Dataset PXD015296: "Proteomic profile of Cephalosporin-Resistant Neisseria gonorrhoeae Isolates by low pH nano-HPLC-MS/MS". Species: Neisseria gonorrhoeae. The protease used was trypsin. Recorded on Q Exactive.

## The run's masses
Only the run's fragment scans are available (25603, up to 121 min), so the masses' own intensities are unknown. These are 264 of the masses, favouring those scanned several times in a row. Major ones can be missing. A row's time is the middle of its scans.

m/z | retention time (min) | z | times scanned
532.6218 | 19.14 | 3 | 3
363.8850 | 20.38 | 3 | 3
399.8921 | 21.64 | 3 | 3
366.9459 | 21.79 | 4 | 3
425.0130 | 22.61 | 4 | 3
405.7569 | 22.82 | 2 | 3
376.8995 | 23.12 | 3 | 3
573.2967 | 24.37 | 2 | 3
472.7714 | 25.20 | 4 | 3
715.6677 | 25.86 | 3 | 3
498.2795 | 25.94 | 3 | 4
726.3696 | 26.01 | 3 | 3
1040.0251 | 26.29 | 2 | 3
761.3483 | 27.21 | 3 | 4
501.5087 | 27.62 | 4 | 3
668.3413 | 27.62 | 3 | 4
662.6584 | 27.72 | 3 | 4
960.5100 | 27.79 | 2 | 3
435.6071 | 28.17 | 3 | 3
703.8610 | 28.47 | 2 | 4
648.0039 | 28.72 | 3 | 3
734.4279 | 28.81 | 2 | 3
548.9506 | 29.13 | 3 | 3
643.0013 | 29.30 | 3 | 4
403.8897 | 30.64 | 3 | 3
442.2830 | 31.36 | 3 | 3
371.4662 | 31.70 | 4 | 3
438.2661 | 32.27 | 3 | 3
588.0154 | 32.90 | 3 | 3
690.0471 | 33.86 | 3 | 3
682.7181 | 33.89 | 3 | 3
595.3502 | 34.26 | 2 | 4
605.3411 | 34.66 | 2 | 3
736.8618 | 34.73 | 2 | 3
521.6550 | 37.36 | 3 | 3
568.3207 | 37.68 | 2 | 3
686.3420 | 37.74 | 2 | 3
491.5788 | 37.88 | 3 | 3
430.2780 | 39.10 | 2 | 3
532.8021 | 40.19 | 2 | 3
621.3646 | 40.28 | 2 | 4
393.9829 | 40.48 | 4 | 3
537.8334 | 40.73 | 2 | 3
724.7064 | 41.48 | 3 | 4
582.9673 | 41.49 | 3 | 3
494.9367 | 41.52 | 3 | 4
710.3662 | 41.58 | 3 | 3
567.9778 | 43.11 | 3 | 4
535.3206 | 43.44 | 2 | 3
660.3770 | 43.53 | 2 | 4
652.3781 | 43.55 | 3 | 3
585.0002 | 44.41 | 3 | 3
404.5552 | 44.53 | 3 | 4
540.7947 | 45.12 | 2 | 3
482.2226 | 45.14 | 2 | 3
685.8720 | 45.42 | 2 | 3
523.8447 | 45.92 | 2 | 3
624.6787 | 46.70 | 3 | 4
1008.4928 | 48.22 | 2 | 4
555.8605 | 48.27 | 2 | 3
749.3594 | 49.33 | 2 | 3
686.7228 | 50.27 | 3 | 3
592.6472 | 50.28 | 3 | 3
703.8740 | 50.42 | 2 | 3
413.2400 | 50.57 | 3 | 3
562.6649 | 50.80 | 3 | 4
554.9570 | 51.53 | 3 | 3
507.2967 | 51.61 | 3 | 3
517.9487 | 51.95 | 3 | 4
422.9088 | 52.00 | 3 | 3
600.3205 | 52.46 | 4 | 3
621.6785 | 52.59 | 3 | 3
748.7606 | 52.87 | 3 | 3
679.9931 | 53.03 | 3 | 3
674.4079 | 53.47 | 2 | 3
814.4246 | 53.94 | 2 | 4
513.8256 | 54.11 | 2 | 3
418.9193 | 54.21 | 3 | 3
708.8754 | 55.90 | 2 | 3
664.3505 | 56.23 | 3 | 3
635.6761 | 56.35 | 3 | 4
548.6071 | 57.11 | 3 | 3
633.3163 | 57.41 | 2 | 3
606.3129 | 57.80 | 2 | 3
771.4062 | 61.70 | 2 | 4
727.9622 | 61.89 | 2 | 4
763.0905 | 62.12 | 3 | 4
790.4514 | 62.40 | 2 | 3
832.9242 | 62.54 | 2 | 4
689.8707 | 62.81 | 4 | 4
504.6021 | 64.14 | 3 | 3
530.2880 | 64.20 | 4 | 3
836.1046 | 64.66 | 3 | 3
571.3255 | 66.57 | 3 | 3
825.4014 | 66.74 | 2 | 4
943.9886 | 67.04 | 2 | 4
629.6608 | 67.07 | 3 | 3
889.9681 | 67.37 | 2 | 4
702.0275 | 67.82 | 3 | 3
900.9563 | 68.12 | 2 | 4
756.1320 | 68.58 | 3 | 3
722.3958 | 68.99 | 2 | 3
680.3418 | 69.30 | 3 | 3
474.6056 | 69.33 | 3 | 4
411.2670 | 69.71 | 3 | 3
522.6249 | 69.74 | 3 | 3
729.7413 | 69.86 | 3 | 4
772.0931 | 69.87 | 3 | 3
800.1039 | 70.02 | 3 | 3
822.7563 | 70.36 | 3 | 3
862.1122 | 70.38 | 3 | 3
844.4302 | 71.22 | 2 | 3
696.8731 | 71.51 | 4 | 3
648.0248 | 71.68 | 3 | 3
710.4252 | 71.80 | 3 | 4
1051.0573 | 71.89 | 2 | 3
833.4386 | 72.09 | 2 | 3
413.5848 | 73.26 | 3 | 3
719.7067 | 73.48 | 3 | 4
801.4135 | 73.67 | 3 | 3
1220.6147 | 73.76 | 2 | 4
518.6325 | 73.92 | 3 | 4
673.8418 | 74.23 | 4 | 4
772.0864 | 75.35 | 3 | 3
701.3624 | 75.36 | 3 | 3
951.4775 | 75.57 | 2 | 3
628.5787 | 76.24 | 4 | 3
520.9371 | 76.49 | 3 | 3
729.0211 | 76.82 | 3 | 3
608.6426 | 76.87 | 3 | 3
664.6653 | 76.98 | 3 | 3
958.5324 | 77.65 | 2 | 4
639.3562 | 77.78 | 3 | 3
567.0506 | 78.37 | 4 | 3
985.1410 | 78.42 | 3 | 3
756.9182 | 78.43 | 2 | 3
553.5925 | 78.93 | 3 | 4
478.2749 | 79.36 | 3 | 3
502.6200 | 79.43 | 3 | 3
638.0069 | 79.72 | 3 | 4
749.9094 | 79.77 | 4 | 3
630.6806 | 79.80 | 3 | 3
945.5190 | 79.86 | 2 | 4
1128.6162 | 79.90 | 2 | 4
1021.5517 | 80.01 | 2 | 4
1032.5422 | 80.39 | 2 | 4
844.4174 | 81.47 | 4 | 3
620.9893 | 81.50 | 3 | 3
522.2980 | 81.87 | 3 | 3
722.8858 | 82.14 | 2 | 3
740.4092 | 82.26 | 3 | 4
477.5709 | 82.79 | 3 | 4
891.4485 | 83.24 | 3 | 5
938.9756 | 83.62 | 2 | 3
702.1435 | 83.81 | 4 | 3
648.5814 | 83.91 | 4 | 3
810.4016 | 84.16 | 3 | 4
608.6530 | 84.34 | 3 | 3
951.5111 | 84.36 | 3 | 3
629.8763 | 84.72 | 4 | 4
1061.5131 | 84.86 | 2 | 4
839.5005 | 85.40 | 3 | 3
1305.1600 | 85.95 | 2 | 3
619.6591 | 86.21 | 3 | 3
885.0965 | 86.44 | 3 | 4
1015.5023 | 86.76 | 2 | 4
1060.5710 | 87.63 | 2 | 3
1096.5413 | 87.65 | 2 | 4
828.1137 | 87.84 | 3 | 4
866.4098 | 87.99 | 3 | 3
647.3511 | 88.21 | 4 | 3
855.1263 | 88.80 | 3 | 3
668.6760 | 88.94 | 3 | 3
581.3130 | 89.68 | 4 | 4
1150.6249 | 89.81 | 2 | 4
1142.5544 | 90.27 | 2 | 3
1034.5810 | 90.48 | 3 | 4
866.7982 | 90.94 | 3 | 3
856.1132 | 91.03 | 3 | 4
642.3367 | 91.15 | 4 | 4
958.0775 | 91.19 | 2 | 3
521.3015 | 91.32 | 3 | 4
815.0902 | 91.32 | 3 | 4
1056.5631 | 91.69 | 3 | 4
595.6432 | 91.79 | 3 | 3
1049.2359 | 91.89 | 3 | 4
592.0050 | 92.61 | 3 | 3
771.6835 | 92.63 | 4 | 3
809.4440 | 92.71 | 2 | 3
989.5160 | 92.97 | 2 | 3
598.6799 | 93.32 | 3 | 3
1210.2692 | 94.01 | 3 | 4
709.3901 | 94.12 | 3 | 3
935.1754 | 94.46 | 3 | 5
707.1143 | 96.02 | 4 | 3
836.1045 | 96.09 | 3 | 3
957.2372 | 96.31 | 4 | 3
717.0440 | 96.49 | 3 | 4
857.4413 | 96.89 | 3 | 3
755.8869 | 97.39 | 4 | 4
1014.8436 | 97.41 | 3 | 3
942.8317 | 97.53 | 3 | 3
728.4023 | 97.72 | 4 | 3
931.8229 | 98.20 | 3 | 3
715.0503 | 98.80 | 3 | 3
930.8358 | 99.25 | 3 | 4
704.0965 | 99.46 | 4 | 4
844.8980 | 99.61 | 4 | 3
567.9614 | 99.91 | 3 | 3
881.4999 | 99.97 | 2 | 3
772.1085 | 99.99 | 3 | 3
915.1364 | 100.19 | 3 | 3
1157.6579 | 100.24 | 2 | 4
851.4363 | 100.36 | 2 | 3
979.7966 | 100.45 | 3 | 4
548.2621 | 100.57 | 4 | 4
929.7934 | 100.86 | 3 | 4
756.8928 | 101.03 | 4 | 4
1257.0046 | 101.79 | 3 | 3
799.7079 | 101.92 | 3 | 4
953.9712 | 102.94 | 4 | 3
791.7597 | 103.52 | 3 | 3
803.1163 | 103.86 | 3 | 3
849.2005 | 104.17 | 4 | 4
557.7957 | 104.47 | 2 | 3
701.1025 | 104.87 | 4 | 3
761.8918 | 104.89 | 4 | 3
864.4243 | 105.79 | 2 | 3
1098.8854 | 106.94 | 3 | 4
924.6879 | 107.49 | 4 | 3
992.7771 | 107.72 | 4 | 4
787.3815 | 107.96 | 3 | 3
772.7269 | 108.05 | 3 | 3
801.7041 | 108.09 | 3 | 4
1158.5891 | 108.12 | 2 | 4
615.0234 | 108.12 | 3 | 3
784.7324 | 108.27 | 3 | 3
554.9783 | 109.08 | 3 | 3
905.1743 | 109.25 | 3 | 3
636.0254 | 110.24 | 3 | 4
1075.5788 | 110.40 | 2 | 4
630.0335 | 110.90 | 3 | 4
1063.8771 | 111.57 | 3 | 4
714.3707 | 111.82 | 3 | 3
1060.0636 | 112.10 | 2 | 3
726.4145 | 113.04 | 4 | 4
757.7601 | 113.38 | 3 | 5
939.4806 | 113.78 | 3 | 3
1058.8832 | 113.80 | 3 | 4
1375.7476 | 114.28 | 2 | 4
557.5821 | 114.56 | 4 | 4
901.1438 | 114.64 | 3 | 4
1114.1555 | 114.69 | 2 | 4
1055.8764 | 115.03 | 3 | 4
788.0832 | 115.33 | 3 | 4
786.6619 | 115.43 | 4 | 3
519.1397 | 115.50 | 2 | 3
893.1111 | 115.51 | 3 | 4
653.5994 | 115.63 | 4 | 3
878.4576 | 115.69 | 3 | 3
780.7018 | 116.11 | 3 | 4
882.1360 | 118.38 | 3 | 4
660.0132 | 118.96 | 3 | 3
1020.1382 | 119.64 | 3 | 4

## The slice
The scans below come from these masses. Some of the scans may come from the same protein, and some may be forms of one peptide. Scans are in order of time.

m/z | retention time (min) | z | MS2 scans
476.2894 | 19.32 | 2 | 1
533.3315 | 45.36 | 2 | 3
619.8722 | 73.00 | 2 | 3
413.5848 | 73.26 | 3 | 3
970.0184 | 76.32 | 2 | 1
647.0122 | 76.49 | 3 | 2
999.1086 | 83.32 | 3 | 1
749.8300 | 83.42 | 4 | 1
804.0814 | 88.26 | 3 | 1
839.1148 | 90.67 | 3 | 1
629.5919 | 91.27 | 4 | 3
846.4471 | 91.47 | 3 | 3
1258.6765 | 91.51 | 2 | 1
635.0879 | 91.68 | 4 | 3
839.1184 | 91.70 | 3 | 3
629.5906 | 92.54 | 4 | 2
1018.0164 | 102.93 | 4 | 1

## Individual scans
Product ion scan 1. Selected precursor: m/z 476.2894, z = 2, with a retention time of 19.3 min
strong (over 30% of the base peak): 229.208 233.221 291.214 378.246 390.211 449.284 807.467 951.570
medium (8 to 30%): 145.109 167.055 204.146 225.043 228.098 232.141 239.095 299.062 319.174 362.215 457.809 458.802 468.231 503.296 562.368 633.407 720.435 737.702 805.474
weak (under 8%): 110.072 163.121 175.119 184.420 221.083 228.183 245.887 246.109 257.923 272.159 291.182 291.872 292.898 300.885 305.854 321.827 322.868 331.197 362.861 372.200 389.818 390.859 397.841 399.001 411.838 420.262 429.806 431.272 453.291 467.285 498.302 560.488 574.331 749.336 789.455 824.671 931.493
Sequences that fit:
1. (+144.10)-SSALASK(+144.10) (99%)
Marked peaks:
mz,ion
951.570,precursor
449.284,y3
378.246,y2
390.211,b3
291.214,y1
562.368,y4
720.435,y6
145.109,whole tag
633.407,y5
232.141,b1
503.296,b4
204.146,a1
362.215,a3
319.174,b2
574.331,b5
372.200,b3-H2O
291.182,a2
467.285,precursor-H2O++
431.272,y3-H2O
272.159,internal SAL

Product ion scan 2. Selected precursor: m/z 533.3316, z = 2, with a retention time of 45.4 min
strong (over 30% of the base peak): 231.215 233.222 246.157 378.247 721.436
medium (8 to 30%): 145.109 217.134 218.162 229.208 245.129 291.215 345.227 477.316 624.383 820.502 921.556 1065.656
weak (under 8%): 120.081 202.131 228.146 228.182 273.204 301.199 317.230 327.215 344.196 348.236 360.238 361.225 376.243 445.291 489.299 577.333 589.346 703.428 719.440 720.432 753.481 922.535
Sequences that fit:
1. (+144.10)-TVPFVSK(+144.10) (99%)
Marked peaks:
mz,ion
721.436,y5
378.247,y2
246.157,b1
218.162,a1
477.316,y3
624.383,y4
291.215,y1
145.109,whole tag
1065.656,precursor
245.129,internal PF
217.134,internal PF-CO
345.227,b2
820.502,y6
317.230,a2
344.196,internal VPF
703.428,y5-H2O
360.238,y2-H2O
589.346,b4
273.204,y1-H2O
327.215,b2-H2O
120.081,imm. F
361.225,y5++

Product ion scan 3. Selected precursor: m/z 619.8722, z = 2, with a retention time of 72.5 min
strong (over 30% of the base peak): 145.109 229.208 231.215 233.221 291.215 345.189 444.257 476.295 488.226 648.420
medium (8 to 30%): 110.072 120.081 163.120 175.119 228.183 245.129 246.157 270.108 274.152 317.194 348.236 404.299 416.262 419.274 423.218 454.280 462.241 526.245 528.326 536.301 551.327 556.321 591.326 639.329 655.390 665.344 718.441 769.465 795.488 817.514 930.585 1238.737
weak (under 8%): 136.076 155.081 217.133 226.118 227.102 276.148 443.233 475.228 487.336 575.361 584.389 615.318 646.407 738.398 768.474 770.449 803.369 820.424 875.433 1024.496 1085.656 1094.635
Sequences that fit:
1. (+144.10)-EAVFPFIK(+144.10) (99%)
Marked peaks:
mz,ion
291.215,y1
648.420,y4
444.257,b3
345.189,b2
145.109,whole tag
404.299,y2
416.262,a3
795.488,y5
274.152,b1
1238.737,precursor
591.326,b4
246.157,a1
120.081,imm. F
317.194,a2

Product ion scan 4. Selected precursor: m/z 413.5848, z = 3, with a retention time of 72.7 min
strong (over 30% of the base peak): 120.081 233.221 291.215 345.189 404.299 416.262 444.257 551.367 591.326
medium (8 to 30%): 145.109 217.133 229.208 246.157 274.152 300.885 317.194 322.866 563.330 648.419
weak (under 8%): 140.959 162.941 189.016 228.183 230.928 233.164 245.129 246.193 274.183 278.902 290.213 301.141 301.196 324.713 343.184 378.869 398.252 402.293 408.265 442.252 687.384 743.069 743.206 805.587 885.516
The same neutral mass as scan 3, at another charge and at about the same time. The peaks in common include scan 3's b1, b2, b3, b4, y1, y2 and y4.
Sequences that fit:
1. (+144.10)-EAVFPFIK(+144.10) (99%)
Marked peaks:
mz,ion
444.257,b3
291.215,y1
345.189,b2
404.299,y2
120.081,imm. F
416.262,a3
591.326,b4
551.367,y3
274.152,b1
563.330,a4
217.133,internal FP-CO
145.109,whole tag
246.157,a1
648.419,y4
317.194,a2
245.129,internal FP
324.713,y4++

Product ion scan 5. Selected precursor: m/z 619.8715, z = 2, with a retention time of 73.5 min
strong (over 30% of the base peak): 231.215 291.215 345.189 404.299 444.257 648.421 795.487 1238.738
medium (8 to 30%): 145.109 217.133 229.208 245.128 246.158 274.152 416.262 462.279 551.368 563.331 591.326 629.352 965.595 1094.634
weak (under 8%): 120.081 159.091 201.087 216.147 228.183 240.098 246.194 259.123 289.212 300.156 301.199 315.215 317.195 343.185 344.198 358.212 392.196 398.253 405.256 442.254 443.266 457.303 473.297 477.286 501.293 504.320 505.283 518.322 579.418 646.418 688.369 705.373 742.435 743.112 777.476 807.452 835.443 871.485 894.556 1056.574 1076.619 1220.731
Same precursor as scan 3. Shared peaks include scan 3's b1, b2, b3, b4, y1, y2, y4 and y5.
Sequences that fit:
1. (+144.10)-EAVFPFIK(+144.10) (99%)
Marked peaks:
mz,ion
648.421,y4
444.257,b3
291.215,y1
345.189,b2
404.299,y2
1238.738,precursor
795.487,y5
416.262,a3
591.326,b4
274.152,b1
551.368,y3
245.128,internal FP
145.109,whole tag
246.158,a1
217.133,internal FP-CO
563.331,a4
965.595,y7
120.081,imm. F
317.195,a2
894.556,y6
392.196,internal FPF
835.443,b6
358.212,internal PFI
344.198,internal VFP
807.452,a6
505.283,internal FPFI

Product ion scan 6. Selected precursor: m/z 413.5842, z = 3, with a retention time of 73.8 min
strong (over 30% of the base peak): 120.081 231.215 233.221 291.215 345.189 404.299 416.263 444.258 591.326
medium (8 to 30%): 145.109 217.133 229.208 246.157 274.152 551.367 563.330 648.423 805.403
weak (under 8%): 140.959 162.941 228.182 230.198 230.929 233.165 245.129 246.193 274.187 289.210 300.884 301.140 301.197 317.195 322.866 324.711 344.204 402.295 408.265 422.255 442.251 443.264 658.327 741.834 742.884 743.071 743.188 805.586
Same neutral mass as scan 3, at another charge. Recurring here: that scan's b1, b2, b3, b4, y1, y2 and y4.
Sequences that fit:
1. (+144.10)-EAVFPFIK(+144.10) (99%)
Marked peaks:
mz,ion
444.258,b3
291.215,y1
404.299,y2
345.189,b2
120.081,imm. F
416.263,a3
591.326,b4
551.367,y3
274.152,b1
563.330,a4
217.133,internal FP-CO
145.109,whole tag
648.423,y4
246.157,a1
317.195,a2
245.129,internal FP
274.187,y1-NH3
324.711,y4++

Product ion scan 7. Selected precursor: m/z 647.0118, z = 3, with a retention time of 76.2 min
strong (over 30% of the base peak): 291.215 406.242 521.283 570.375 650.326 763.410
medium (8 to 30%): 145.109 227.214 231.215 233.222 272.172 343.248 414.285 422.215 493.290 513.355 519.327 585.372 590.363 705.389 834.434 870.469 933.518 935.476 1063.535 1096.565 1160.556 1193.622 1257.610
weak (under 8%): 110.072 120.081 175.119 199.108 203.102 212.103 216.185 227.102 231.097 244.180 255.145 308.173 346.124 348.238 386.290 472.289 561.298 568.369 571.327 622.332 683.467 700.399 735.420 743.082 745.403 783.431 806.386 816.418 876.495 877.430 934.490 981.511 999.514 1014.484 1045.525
Sequences that fit:
1. (+144.10)-YNVELIGATEDAIDK(+144.10) (99%)
Marked peaks:
mz,ion
650.326,b4
763.410,b5
291.215,y1
521.283,b3
406.242,y2
705.389,y5
590.363,y4
422.215,b2
519.327,y3
493.290,a3
145.109,whole tag
1063.535,y9
834.434,y6
933.518,b7
935.476,y7
876.495,b6
622.332,a4
308.173,b1
1045.525,y9-H2O
346.124,internal TED
735.420,a5
203.102,internal TE-CO
231.097,internal TE
745.403,b5-H2O
Likely co-fragmented peptide: (+144.10)-VVAVGLPPESM(+15.99)DLSIPR, 3+, precursor 647.36. Ions: y1 175.119, y2 272.172, b2 343.248, b3 414.285, y4 472.289, b4 513.355, b5 570.375, y5 585.372, y6 700.399, y10 1160.556, y11 1257.610

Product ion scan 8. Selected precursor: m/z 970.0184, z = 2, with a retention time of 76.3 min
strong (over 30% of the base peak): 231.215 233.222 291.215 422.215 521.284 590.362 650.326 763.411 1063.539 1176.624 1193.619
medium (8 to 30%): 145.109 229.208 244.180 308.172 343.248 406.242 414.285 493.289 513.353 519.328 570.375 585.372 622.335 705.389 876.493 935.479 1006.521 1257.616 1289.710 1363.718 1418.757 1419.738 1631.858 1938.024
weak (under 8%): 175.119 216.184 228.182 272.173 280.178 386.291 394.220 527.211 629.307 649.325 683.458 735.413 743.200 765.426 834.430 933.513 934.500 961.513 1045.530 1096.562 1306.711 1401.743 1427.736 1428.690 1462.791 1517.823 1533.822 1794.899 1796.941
Same neutral mass as scan 7, in a different charge state and at about the same time. Recurring here: scan 7's y1, y2, y3, y4, y5, y6, y7 and y9.
Sequences that fit:
1. (+144.10)-YNVELIGATEDAIDK(+144.10) (99%)
Marked peaks:
mz,ion
650.326,b4
1063.539,y9
291.215,y1
763.411,b5
521.284,b3
422.215,b2
1176.624,y10
590.362,y4
493.289,a3
406.242,y2
145.109,whole tag
308.172,b1
935.479,y7
876.493,b6
1006.521,y8
519.328,y3
705.389,y5
1289.710,y11
1418.757,y12
1631.858,y14
622.335,a4
834.430,y6
280.178,a1
1045.530,y9-H2O
1517.823,y13
735.413,a5
394.220,a2
933.513,b7

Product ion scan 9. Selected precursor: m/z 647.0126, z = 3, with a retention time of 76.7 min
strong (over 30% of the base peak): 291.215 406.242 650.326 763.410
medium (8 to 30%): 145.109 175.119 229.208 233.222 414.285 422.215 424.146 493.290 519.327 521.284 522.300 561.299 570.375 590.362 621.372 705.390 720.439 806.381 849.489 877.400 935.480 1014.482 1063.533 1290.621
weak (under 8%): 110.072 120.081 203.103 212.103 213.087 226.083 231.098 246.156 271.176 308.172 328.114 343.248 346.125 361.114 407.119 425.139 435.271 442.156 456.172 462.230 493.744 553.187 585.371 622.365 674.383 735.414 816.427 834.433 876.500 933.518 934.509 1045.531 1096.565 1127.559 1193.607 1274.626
The same precursor as scan 7. Recurring here: that scan's y1, y2, y3, y4, y5, y6, y7 and y9.
Sequences that fit:
1. (+144.10)-YNVELIGATEDAIDK(+144.10) (99%)
Marked peaks:
mz,ion
650.326,b4
763.410,b5
291.215,y1
406.242,y2
521.284,b3
705.390,y5
590.362,y4
519.327,y3
422.215,b2
493.290,a3
145.109,whole tag
935.480,y7
1063.533,y9
834.433,y6
933.518,b7
346.125,internal TED
308.172,b1
231.098,internal TE
876.500,b6
1045.531,y9-H2O
213.087,internal TE-H2O
203.103,internal TE-CO
735.414,a5
328.114,internal TED-H2O
816.427,y14++

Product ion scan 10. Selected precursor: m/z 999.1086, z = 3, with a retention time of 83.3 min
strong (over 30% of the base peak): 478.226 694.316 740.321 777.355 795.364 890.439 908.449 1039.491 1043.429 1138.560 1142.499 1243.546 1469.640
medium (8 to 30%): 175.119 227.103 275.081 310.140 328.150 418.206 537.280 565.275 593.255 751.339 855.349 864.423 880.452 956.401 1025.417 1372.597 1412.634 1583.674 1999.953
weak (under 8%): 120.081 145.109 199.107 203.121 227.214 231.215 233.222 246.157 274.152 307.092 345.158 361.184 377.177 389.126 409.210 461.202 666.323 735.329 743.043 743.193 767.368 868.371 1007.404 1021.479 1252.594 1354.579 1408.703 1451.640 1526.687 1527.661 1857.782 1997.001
Sequences that fit:
1. (+144.10)-ESGFETIMVNC(+57.02)NPETVSTDFDTSDR (99%)
Marked peaks:
mz,ion
1043.429,y9
777.355,b6-H2O
795.364,b6
908.449,b7
1469.640,y13
1039.491,b8
890.439,b7-H2O
694.316,b5
478.226,y4
740.321,y6
1243.546,y11
1142.499,y10
1138.560,b9
565.275,b4
956.401,y8
175.119,y1
310.140,internal PET-H2O
855.349,y7
537.280,a4
275.081,internal NC(+57.02)
227.103,internal PE
1412.634,b11
880.452,a7
1372.597,y12
1025.417,y9-H2O
328.150,internal PET
418.206,b3
1583.674,y14
593.255,y5
274.152,b1
1451.640,y13-H2O
1526.687,b12
199.107,internal PE-CO
1354.579,y12-H2O
377.177,y3
666.323,a5
1252.594,b10
389.126,internal NC(+57.02)N
767.368,a6
345.158,internal MVN
735.329,y13++
361.184,b2
461.202,y4-NH3
246.157,a1
1021.479,b8-H2O
145.109,whole tag
120.081,imm. F

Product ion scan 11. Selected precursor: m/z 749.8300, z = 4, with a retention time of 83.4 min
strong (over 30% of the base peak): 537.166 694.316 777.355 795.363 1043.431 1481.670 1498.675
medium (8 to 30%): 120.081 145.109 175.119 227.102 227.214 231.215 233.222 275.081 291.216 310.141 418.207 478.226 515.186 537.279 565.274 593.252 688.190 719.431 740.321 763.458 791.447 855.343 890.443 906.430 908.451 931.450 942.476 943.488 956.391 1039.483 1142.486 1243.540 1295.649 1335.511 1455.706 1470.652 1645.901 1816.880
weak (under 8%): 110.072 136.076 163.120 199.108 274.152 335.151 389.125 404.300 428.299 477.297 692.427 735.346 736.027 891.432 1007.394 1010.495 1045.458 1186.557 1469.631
Sequences that fit:
1. (+144.10)-ESGFETIMVNC(+57.02)NPETVSTDFDTSDR at M+1 (50%)
2. (+144.10)-ESGFETIMVNC(+57.02)N(+0.98)PETVSTDFDTSDR (25%)
3. (+144.10)-ESGFETIMVN(+0.98)C(+57.02)NPETVSTDFDTSDR (25%)
Marked peaks, assuming the first:
mz,ion
777.355,b6-H2O
795.363,b6
694.316,b5
1043.431,y9
478.226,y4
740.321,y6
908.451,b7
175.119,y1
565.274,b4
855.343,y7
120.081,imm. F
145.109,whole tag
890.443,b7-H2O
593.252,y5
537.279,a4
956.391,y8
1039.483,b8
418.207,b3
1142.486,y10
1243.540,y11
1469.631,y13
274.152,b1
389.125,internal NC(+57.02)N

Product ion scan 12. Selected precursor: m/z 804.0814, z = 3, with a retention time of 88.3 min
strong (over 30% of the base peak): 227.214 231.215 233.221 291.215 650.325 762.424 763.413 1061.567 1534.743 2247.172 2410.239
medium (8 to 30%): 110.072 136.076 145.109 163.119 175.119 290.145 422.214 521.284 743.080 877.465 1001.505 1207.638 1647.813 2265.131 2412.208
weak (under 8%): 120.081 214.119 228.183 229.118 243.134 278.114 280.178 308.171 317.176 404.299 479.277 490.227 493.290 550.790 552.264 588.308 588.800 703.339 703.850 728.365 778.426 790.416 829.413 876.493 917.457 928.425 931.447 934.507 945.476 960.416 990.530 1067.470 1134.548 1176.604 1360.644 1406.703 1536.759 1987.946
Against scan 8, the neutral mass is about 471.20 Da heavier. The peaks in common include scan 8's b1, b2, b3, b4, b5 and b6. Shifted by that mass: that scan's y1 to 762.424 (y5 here), y3 to 990.530 (y7 here), y4 to 1061.567 (y8 here), y5 to 1176.604 (y9 here), y7 to 1406.703 (y11 here).
Sequences that fit:
1. (+144.10)-YNVELIGATEDAIDK(+144.10)AEDR (99%)
Marked peaks:
mz,ion
2410.239,precursor
650.325,b4
1534.743,y13
763.413,b5
1061.567,y8
762.424,y5
145.109,whole tag
175.119,y1
521.284,b3
422.214,b2
1647.813,y14
877.465,y6
290.145,y2
136.076,imm. Y
1176.604,y9
493.290,a3
308.171,b1
1406.703,y11
990.530,y7
876.493,b6
280.178,a1
703.850,y11++
490.227,y4
588.800,y9++
945.476,y16++
588.308,internal DK(+144.10)AE

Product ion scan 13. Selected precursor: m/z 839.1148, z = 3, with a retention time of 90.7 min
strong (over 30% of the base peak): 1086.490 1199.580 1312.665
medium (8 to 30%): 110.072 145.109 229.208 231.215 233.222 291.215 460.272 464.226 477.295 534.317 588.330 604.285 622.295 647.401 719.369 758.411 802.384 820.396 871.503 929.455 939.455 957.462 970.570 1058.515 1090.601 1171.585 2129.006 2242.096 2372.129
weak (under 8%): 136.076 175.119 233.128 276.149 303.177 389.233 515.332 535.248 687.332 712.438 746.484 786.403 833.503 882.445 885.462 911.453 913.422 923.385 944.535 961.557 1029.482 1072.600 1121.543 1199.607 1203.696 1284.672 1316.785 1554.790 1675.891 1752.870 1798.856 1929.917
Sequences that fit:
1. (+144.10)-GFDASPTHELLIEQSVLGWK(+144.10) (90%)
Marked peaks:
mz,ion
1086.490,b9
1199.580,b10
1312.665,b11
957.462,b8
534.317,y3
291.215,y1
820.396,b7
647.401,y4
464.226,b3
110.072,imm. H
622.295,b5
802.384,b7-H2O
477.295,y2
1090.601,y8
929.455,a8
1171.585,a10
145.109,whole tag
604.285,b5-H2O
460.272,y2-NH3
833.503,y6
961.557,y7
1554.790,b13
944.535,y7-NH3
1203.696,y9
1752.870,b15-NH3
1284.672,a11
1072.600,y8-H2O

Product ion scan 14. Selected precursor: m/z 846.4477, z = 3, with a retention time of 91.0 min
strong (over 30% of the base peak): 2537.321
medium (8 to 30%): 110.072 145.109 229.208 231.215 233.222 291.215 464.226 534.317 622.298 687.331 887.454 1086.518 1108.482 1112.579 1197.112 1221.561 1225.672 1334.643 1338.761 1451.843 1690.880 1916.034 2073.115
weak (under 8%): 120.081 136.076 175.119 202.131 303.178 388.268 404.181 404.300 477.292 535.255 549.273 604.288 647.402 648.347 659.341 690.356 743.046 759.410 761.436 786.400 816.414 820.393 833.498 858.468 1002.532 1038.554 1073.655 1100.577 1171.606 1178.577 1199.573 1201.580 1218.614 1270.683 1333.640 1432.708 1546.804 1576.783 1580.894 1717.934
Against scan 13, this peptide measures about 22.00 Da heavier. The peaks in common include scan 13's b5, b7, b10, y1, y2, y3, y4 and y6. Moved by the same mass: scan 13's b13 to 1576.783, y8 to 1112.579, y9 to 1225.672.
Sequences that fit:
1. (+144.10)-GFDASPTHELLIEQSVLGWK(+144.10) and a sodium ion in place of a proton (+21.982 Da), position not fixed by the fragments (90%)
Marked peaks:
mz,ion
2537.321,precursor
464.226,b3
291.215,y1
1086.518,b9
145.109,whole tag
1225.672,y9
1338.761,y10
110.072,imm. H
1451.843,y11
534.317,y3
1916.034,y15
622.298,b5
1112.579,y8
1199.573,b10
647.402,y4
535.255,b4
1576.783,b13
120.081,imm. F
477.292,y2
604.288,b5-H2O
833.498,y6
202.131,b1
820.393,b7
1717.934,y13
1580.894,y12

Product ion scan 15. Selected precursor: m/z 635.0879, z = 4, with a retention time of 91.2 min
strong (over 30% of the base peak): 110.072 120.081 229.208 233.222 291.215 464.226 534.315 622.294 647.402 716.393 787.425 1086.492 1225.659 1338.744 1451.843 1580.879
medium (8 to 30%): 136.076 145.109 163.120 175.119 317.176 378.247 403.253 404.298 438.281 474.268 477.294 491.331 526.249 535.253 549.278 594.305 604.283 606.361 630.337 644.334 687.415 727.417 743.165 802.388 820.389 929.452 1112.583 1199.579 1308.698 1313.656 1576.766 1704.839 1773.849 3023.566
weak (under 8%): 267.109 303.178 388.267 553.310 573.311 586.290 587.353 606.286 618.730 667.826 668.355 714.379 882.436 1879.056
The same neutral mass as scan 14, at another charge and at about the same time. Recurring here: scan 14's y2, y3, y4, y8, y9, y10, y11 and y12.
Sequences that fit:
1. (+144.10)-GFDASPTHELLIEQSVLGWK(+144.10), carrying a sodium ion in place of a proton (+21.982 Da) at an undetermined site (90%)
Marked peaks:
mz,ion
291.215,y1
464.226,b3
110.072,imm. H
534.315,y3
1580.879,y12
622.294,b5
1451.843,y11
1086.492,b9
647.402,y4
120.081,imm. F
1225.659,y9
1338.744,y10
535.253,b4
604.283,b5-H2O
145.109,whole tag
477.294,y2
1199.579,b10
1112.583,y8
1773.849,b15-H2O
1576.766,b13
802.388,b7-H2O
820.389,b7
1704.839,b14
573.311,y13+++
668.355,y16+++
267.109,internal HE

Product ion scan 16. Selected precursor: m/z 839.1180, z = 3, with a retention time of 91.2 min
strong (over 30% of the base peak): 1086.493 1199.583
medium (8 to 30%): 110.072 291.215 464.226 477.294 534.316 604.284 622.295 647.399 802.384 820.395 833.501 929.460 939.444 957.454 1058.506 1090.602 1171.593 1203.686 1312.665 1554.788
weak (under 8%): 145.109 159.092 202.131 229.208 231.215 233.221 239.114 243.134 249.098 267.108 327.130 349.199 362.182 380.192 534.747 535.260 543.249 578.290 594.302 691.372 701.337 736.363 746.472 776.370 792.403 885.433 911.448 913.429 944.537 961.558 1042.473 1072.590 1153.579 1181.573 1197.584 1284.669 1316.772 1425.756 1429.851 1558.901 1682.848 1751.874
Same precursor as scan 13. Shared peaks include that scan's y1, y2, y3, y4, y6, y7, y8 and y9.
Sequences that fit:
1. (+144.10)-GFDASPTHELLIEQSVLGWK(+144.10) (99%)
Marked peaks:
mz,ion
1086.493,b9
1199.583,b10
1312.665,b11
957.454,b8
534.316,y3
647.399,y4
464.226,b3
820.395,b7
291.215,y1
622.295,b5
110.072,imm. H
1090.602,y8
1058.506,a9
802.384,b7-H2O
939.444,b8-H2O
929.460,a8
477.294,y2
833.501,y6
1203.686,y9
1171.593,a10
1554.788,b13
604.284,b5-H2O
535.260,b4
961.558,y7
1751.874,b15-H2O
1425.756,b12
746.472,y5
1316.772,y10
944.537,y7-NH3
1284.669,a11
1181.573,b10-H2O
1682.848,b14
1072.590,y8-H2O
267.108,internal HE
145.109,whole tag
578.290,internal PTHEL
534.747,b9-H2O++
594.302,a5
349.199,b2
202.131,b1
362.182,internal HEL-H2O
243.134,internal EL
380.192,internal HEL
792.403,a7
249.098,internal HE-H2O
1558.901,y12
1429.851,y11
701.337,b6-H2O
691.372,internal PTHELL
239.114,internal TH
159.092,imm. W

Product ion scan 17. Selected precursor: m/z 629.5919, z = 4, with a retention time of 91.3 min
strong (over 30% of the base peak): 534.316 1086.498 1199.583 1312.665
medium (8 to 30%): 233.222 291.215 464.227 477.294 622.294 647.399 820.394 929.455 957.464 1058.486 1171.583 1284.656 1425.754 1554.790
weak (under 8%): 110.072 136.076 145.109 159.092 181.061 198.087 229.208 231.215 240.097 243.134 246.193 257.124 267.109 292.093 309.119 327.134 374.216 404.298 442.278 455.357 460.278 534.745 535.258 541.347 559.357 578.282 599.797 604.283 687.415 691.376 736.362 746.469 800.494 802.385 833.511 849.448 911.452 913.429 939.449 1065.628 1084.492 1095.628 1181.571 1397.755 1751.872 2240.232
The same neutral mass as scan 16, in a different charge state and at about the same time. Recurring here: scan 16's b11, b12, b13, y1, y2, y3, y4 and y5.
Sequences that fit:
1. (+144.10)-GFDASPTHELLIEQSVLGWK(+144.10) (99%)
Marked peaks:
mz,ion
1086.498,b9
1199.583,b10
1312.665,b11
534.316,y3
647.399,y4
291.215,y1
957.464,b8
477.294,y2
1554.790,b13
1425.754,b12
464.227,b3
1171.583,a10
820.394,b7
622.294,b5
929.455,a8
110.072,imm. H
1751.872,b15-H2O
802.385,b7-H2O
939.449,b8-H2O
604.283,b5-H2O
535.258,b4
159.092,imm. W
1181.571,b10-H2O
145.109,whole tag
746.469,y5
1397.755,a12
534.745,b9-H2O++
243.134,internal EL
691.376,internal PTHELL
267.109,internal HE

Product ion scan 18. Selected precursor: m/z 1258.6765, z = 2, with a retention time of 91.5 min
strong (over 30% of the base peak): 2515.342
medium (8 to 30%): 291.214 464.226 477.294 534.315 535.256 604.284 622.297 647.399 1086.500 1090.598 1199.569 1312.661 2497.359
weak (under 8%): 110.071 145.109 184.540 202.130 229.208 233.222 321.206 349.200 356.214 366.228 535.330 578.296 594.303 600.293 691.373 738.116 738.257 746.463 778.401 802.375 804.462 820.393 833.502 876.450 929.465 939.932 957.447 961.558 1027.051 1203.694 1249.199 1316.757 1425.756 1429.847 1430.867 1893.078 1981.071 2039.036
Sequences that fit:
1. (+144.10)-GFDASPTHELLIEQSVLGWK(+144.10) at M+1 (99%)
Marked peaks:
mz,ion
2515.342,precursor
464.226,b3
1086.500,b9
534.315,y3
1312.661,b11
622.297,b5
647.399,y4
291.214,y1
1090.598,y8
535.256,b4
477.294,y2
604.284,b5-H2O
1199.569,b10
1425.756,b12
1203.694,y9
833.502,y6
691.373,internal PTHELL
1316.757,y10
961.558,y7
594.303,a5
957.447,b8
746.463,y5
349.200,b2
578.296,internal PTHEL
1429.847,y11
1981.071,y16
820.393,b7
2039.036,b18
802.375,b7-H2O
202.130,b1
145.109,whole tag
600.293,b10++
110.071,imm. H
876.450,b15-H2O++
321.206,a2
356.214,internal ELL

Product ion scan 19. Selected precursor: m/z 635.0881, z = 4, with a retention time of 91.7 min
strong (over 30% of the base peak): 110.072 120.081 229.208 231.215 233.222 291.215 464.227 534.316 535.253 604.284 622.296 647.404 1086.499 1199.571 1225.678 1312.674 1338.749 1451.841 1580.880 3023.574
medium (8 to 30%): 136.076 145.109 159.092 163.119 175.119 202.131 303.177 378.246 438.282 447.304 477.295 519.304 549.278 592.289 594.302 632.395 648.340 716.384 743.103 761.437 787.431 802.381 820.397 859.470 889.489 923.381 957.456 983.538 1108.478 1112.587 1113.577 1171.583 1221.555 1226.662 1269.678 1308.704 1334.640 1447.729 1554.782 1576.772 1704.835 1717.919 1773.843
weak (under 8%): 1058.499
The same precursor as scan 15. Recurring here: that scan's y2, y3, y4, y8, y9, y10, y11 and y12.
Sequences that fit:
1. (+144.10)-GFDASPTHELLIEQSVLGWK(+144.10), carrying a sodium ion in place of a proton (+21.982 Da) at an undetermined site (90%)
Marked peaks:
mz,ion
291.215,y1
464.227,b3
1086.499,b9
534.316,y3
110.072,imm. H
622.296,b5
1451.841,y11
1580.880,y12
647.404,y4
1199.571,b10
1225.678,y9
1338.749,y10
604.284,b5-H2O
120.081,imm. F
1312.674,b11
477.295,y2
820.397,b7
957.456,b8
1576.772,b13
1773.843,b15-H2O
145.109,whole tag
1704.835,b14
802.381,b7-H2O
1112.587,y8
594.302,a5
202.131,b1
1717.919,y13
1171.583,a10
159.092,imm. W
859.470,y13++
1058.499,a9

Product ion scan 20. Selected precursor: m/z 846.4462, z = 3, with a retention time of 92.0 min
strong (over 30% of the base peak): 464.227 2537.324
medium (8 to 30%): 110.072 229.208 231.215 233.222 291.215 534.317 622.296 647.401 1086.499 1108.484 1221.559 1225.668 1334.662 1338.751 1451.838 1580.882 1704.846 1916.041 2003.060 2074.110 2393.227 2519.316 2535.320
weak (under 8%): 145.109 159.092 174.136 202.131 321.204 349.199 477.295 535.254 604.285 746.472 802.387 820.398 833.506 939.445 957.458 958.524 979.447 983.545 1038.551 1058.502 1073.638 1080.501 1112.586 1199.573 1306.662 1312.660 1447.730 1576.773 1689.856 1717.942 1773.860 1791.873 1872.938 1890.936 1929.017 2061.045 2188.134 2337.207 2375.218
The same precursor as scan 14. Recurring here: that scan's y6, y8, y9, y10, y11, y12, y13 and y15.
Sequences that fit:
1. (+144.10)-GFDASPTHELLIEQSVLGWK(+144.10) + a sodium ion in place of a proton (+21.982 Da) (site open) (90%)
Marked peaks:
mz,ion
2537.324,precursor
464.227,b3
1086.499,b9
291.215,y1
2074.110,y17
1451.838,y11
1225.668,y9
1916.041,y15
534.317,y3
1338.751,y10
1580.882,y12
622.296,b5
2003.060,y16
647.401,y4
110.072,imm. H
1704.846,b14
1717.942,y13
477.295,y2
1773.860,b15-H2O
1576.773,b13
1199.573,b10
1112.586,y8
1791.873,b15
202.131,b1
820.398,b7
957.458,b8
604.285,b5-H2O
145.109,whole tag
802.387,b7-H2O
174.136,a1
349.199,b2
1872.938,b16-H2O
1058.502,a9
2061.045,b18
1312.660,b11
746.472,y5
1890.936,b16
833.506,y6
321.204,a2
159.092,imm. W
939.445,b8-H2O
958.524,y15++

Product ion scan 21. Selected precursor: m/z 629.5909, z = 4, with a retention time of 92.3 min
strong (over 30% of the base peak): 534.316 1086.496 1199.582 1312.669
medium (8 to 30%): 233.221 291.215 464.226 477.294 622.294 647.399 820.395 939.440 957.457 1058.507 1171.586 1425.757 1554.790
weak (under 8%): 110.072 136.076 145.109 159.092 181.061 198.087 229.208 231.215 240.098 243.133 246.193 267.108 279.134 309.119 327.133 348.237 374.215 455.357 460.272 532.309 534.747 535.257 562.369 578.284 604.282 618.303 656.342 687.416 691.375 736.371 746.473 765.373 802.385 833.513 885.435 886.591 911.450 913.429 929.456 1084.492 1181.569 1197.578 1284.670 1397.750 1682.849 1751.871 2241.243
The same neutral mass as scan 16, in a different charge state. Recurring here: that scan's b12, b13, b14, y1, y2, y3, y4 and y5.
Sequences that fit:
1. (+144.10)-GFDASPTHELLIEQSVLGWK(+144.10) (99%)
Marked peaks:
mz,ion
1086.496,b9
1199.582,b10
1312.669,b11
534.316,y3
291.215,y1
647.399,y4
957.457,b8
477.294,y2
464.226,b3
1554.790,b13
1425.757,b12
1058.507,a9
820.395,b7
1171.586,a10
622.294,b5
939.440,b8-H2O
1751.871,b15-H2O
110.072,imm. H
1284.670,a11
929.456,a8
802.385,b7-H2O
1181.569,b10-H2O
604.282,b5-H2O
159.092,imm. W
145.109,whole tag
1397.750,a12
460.272,y2-NH3
1682.849,b14
746.473,y5
534.747,b9-H2O++
691.375,internal PTHELL
243.133,internal EL
267.108,internal HE

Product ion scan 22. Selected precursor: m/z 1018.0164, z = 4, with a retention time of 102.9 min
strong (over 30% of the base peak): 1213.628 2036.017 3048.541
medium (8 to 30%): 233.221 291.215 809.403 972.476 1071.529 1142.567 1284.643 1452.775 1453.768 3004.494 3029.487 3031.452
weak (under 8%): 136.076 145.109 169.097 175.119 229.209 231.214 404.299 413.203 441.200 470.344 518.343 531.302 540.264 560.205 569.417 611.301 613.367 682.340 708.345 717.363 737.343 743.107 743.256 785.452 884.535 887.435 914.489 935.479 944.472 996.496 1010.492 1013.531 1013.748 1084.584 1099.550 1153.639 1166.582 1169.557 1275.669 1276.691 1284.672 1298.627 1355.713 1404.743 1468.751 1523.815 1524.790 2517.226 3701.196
Sequences that fit:
1. (+144.10)-VILVNSNPATIM(+15.99)TDPEM(+15.99)ADVTYIEPIMWQTVEK(+144.10) (55%)
Marked peaks:
mz,ion
3004.494,b26
291.215,y1
884.535,b7
1275.669,y9
1013.531,precursor-H2O++++
136.076,imm. Y
470.344,b3
569.417,b4
145.109,whole tag
1404.743,y10
1013.748,precursor-NH3++++

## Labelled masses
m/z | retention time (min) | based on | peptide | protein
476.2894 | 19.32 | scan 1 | (+144.10)-SSALASK(+144.10) | carB
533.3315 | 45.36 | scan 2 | (+144.10)-TVPFVSK(+144.10) | carB
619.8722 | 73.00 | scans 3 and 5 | (+144.10)-EAVFPFIK(+144.10) | carB
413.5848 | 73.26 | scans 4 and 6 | (+144.10)-EAVFPFIK(+144.10) | carB
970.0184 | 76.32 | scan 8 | (+144.10)-YNVELIGATEDAIDK(+144.10) | carB
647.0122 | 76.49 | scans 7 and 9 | (+144.10)-YNVELIGATEDAIDK(+144.10) | carB
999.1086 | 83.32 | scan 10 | (+144.10)-ESGFETIMVNC(+57.02)NPETVSTDFDTSDR | carB
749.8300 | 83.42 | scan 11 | (+144.10)-ESGFETIMVNC(+57.02)NPETVSTDFDTSDR at M+1 (uncertain) | carB
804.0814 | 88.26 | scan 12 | (+144.10)-YNVELIGATEDAIDK(+144.10)AEDR | carB
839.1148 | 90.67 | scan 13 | (+144.10)-GFDASPTHELLIEQSVLGWK(+144.10) | carB
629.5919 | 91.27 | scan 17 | (+144.10)-GFDASPTHELLIEQSVLGWK(+144.10) | carB
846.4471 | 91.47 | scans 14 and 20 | (+144.10)-GFDASPTHELLIEQSVLGWK(+144.10) plus a sodium ion in place of a proton (+21.982 Da), site not determined | carB
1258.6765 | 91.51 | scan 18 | (+144.10)-GFDASPTHELLIEQSVLGWK(+144.10) at M+1 | carB
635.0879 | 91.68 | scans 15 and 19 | (+144.10)-GFDASPTHELLIEQSVLGWK(+144.10) plus a sodium ion in place of a proton (+21.982 Da), site not determined | carB
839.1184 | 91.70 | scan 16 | (+144.10)-GFDASPTHELLIEQSVLGWK(+144.10) | carB
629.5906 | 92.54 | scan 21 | (+144.10)-GFDASPTHELLIEQSVLGWK(+144.10) | carB
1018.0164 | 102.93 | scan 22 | (+144.10)-VILVNSNPATIM(+15.99)TDPEM(+15.99)ADVTYIEPIMWQTVEK(+144.10) (uncertain) | carB, if the peptide is right

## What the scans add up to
- Scans 1, 2, 3, 4, 5, 6, 7, 8, 9, 10, 11, 12, 13, 14, 15, 16, 17, 18, 19, 20 and 21: 7 peptides of Carbamoyl phosphate synthase large chain (carB, Q5FAH2). These scans cover residues 111-129, 195-214, 307-313, 585-609, 843-849 and 886-893 of its 1071 residues. Scan 22 may belong here too.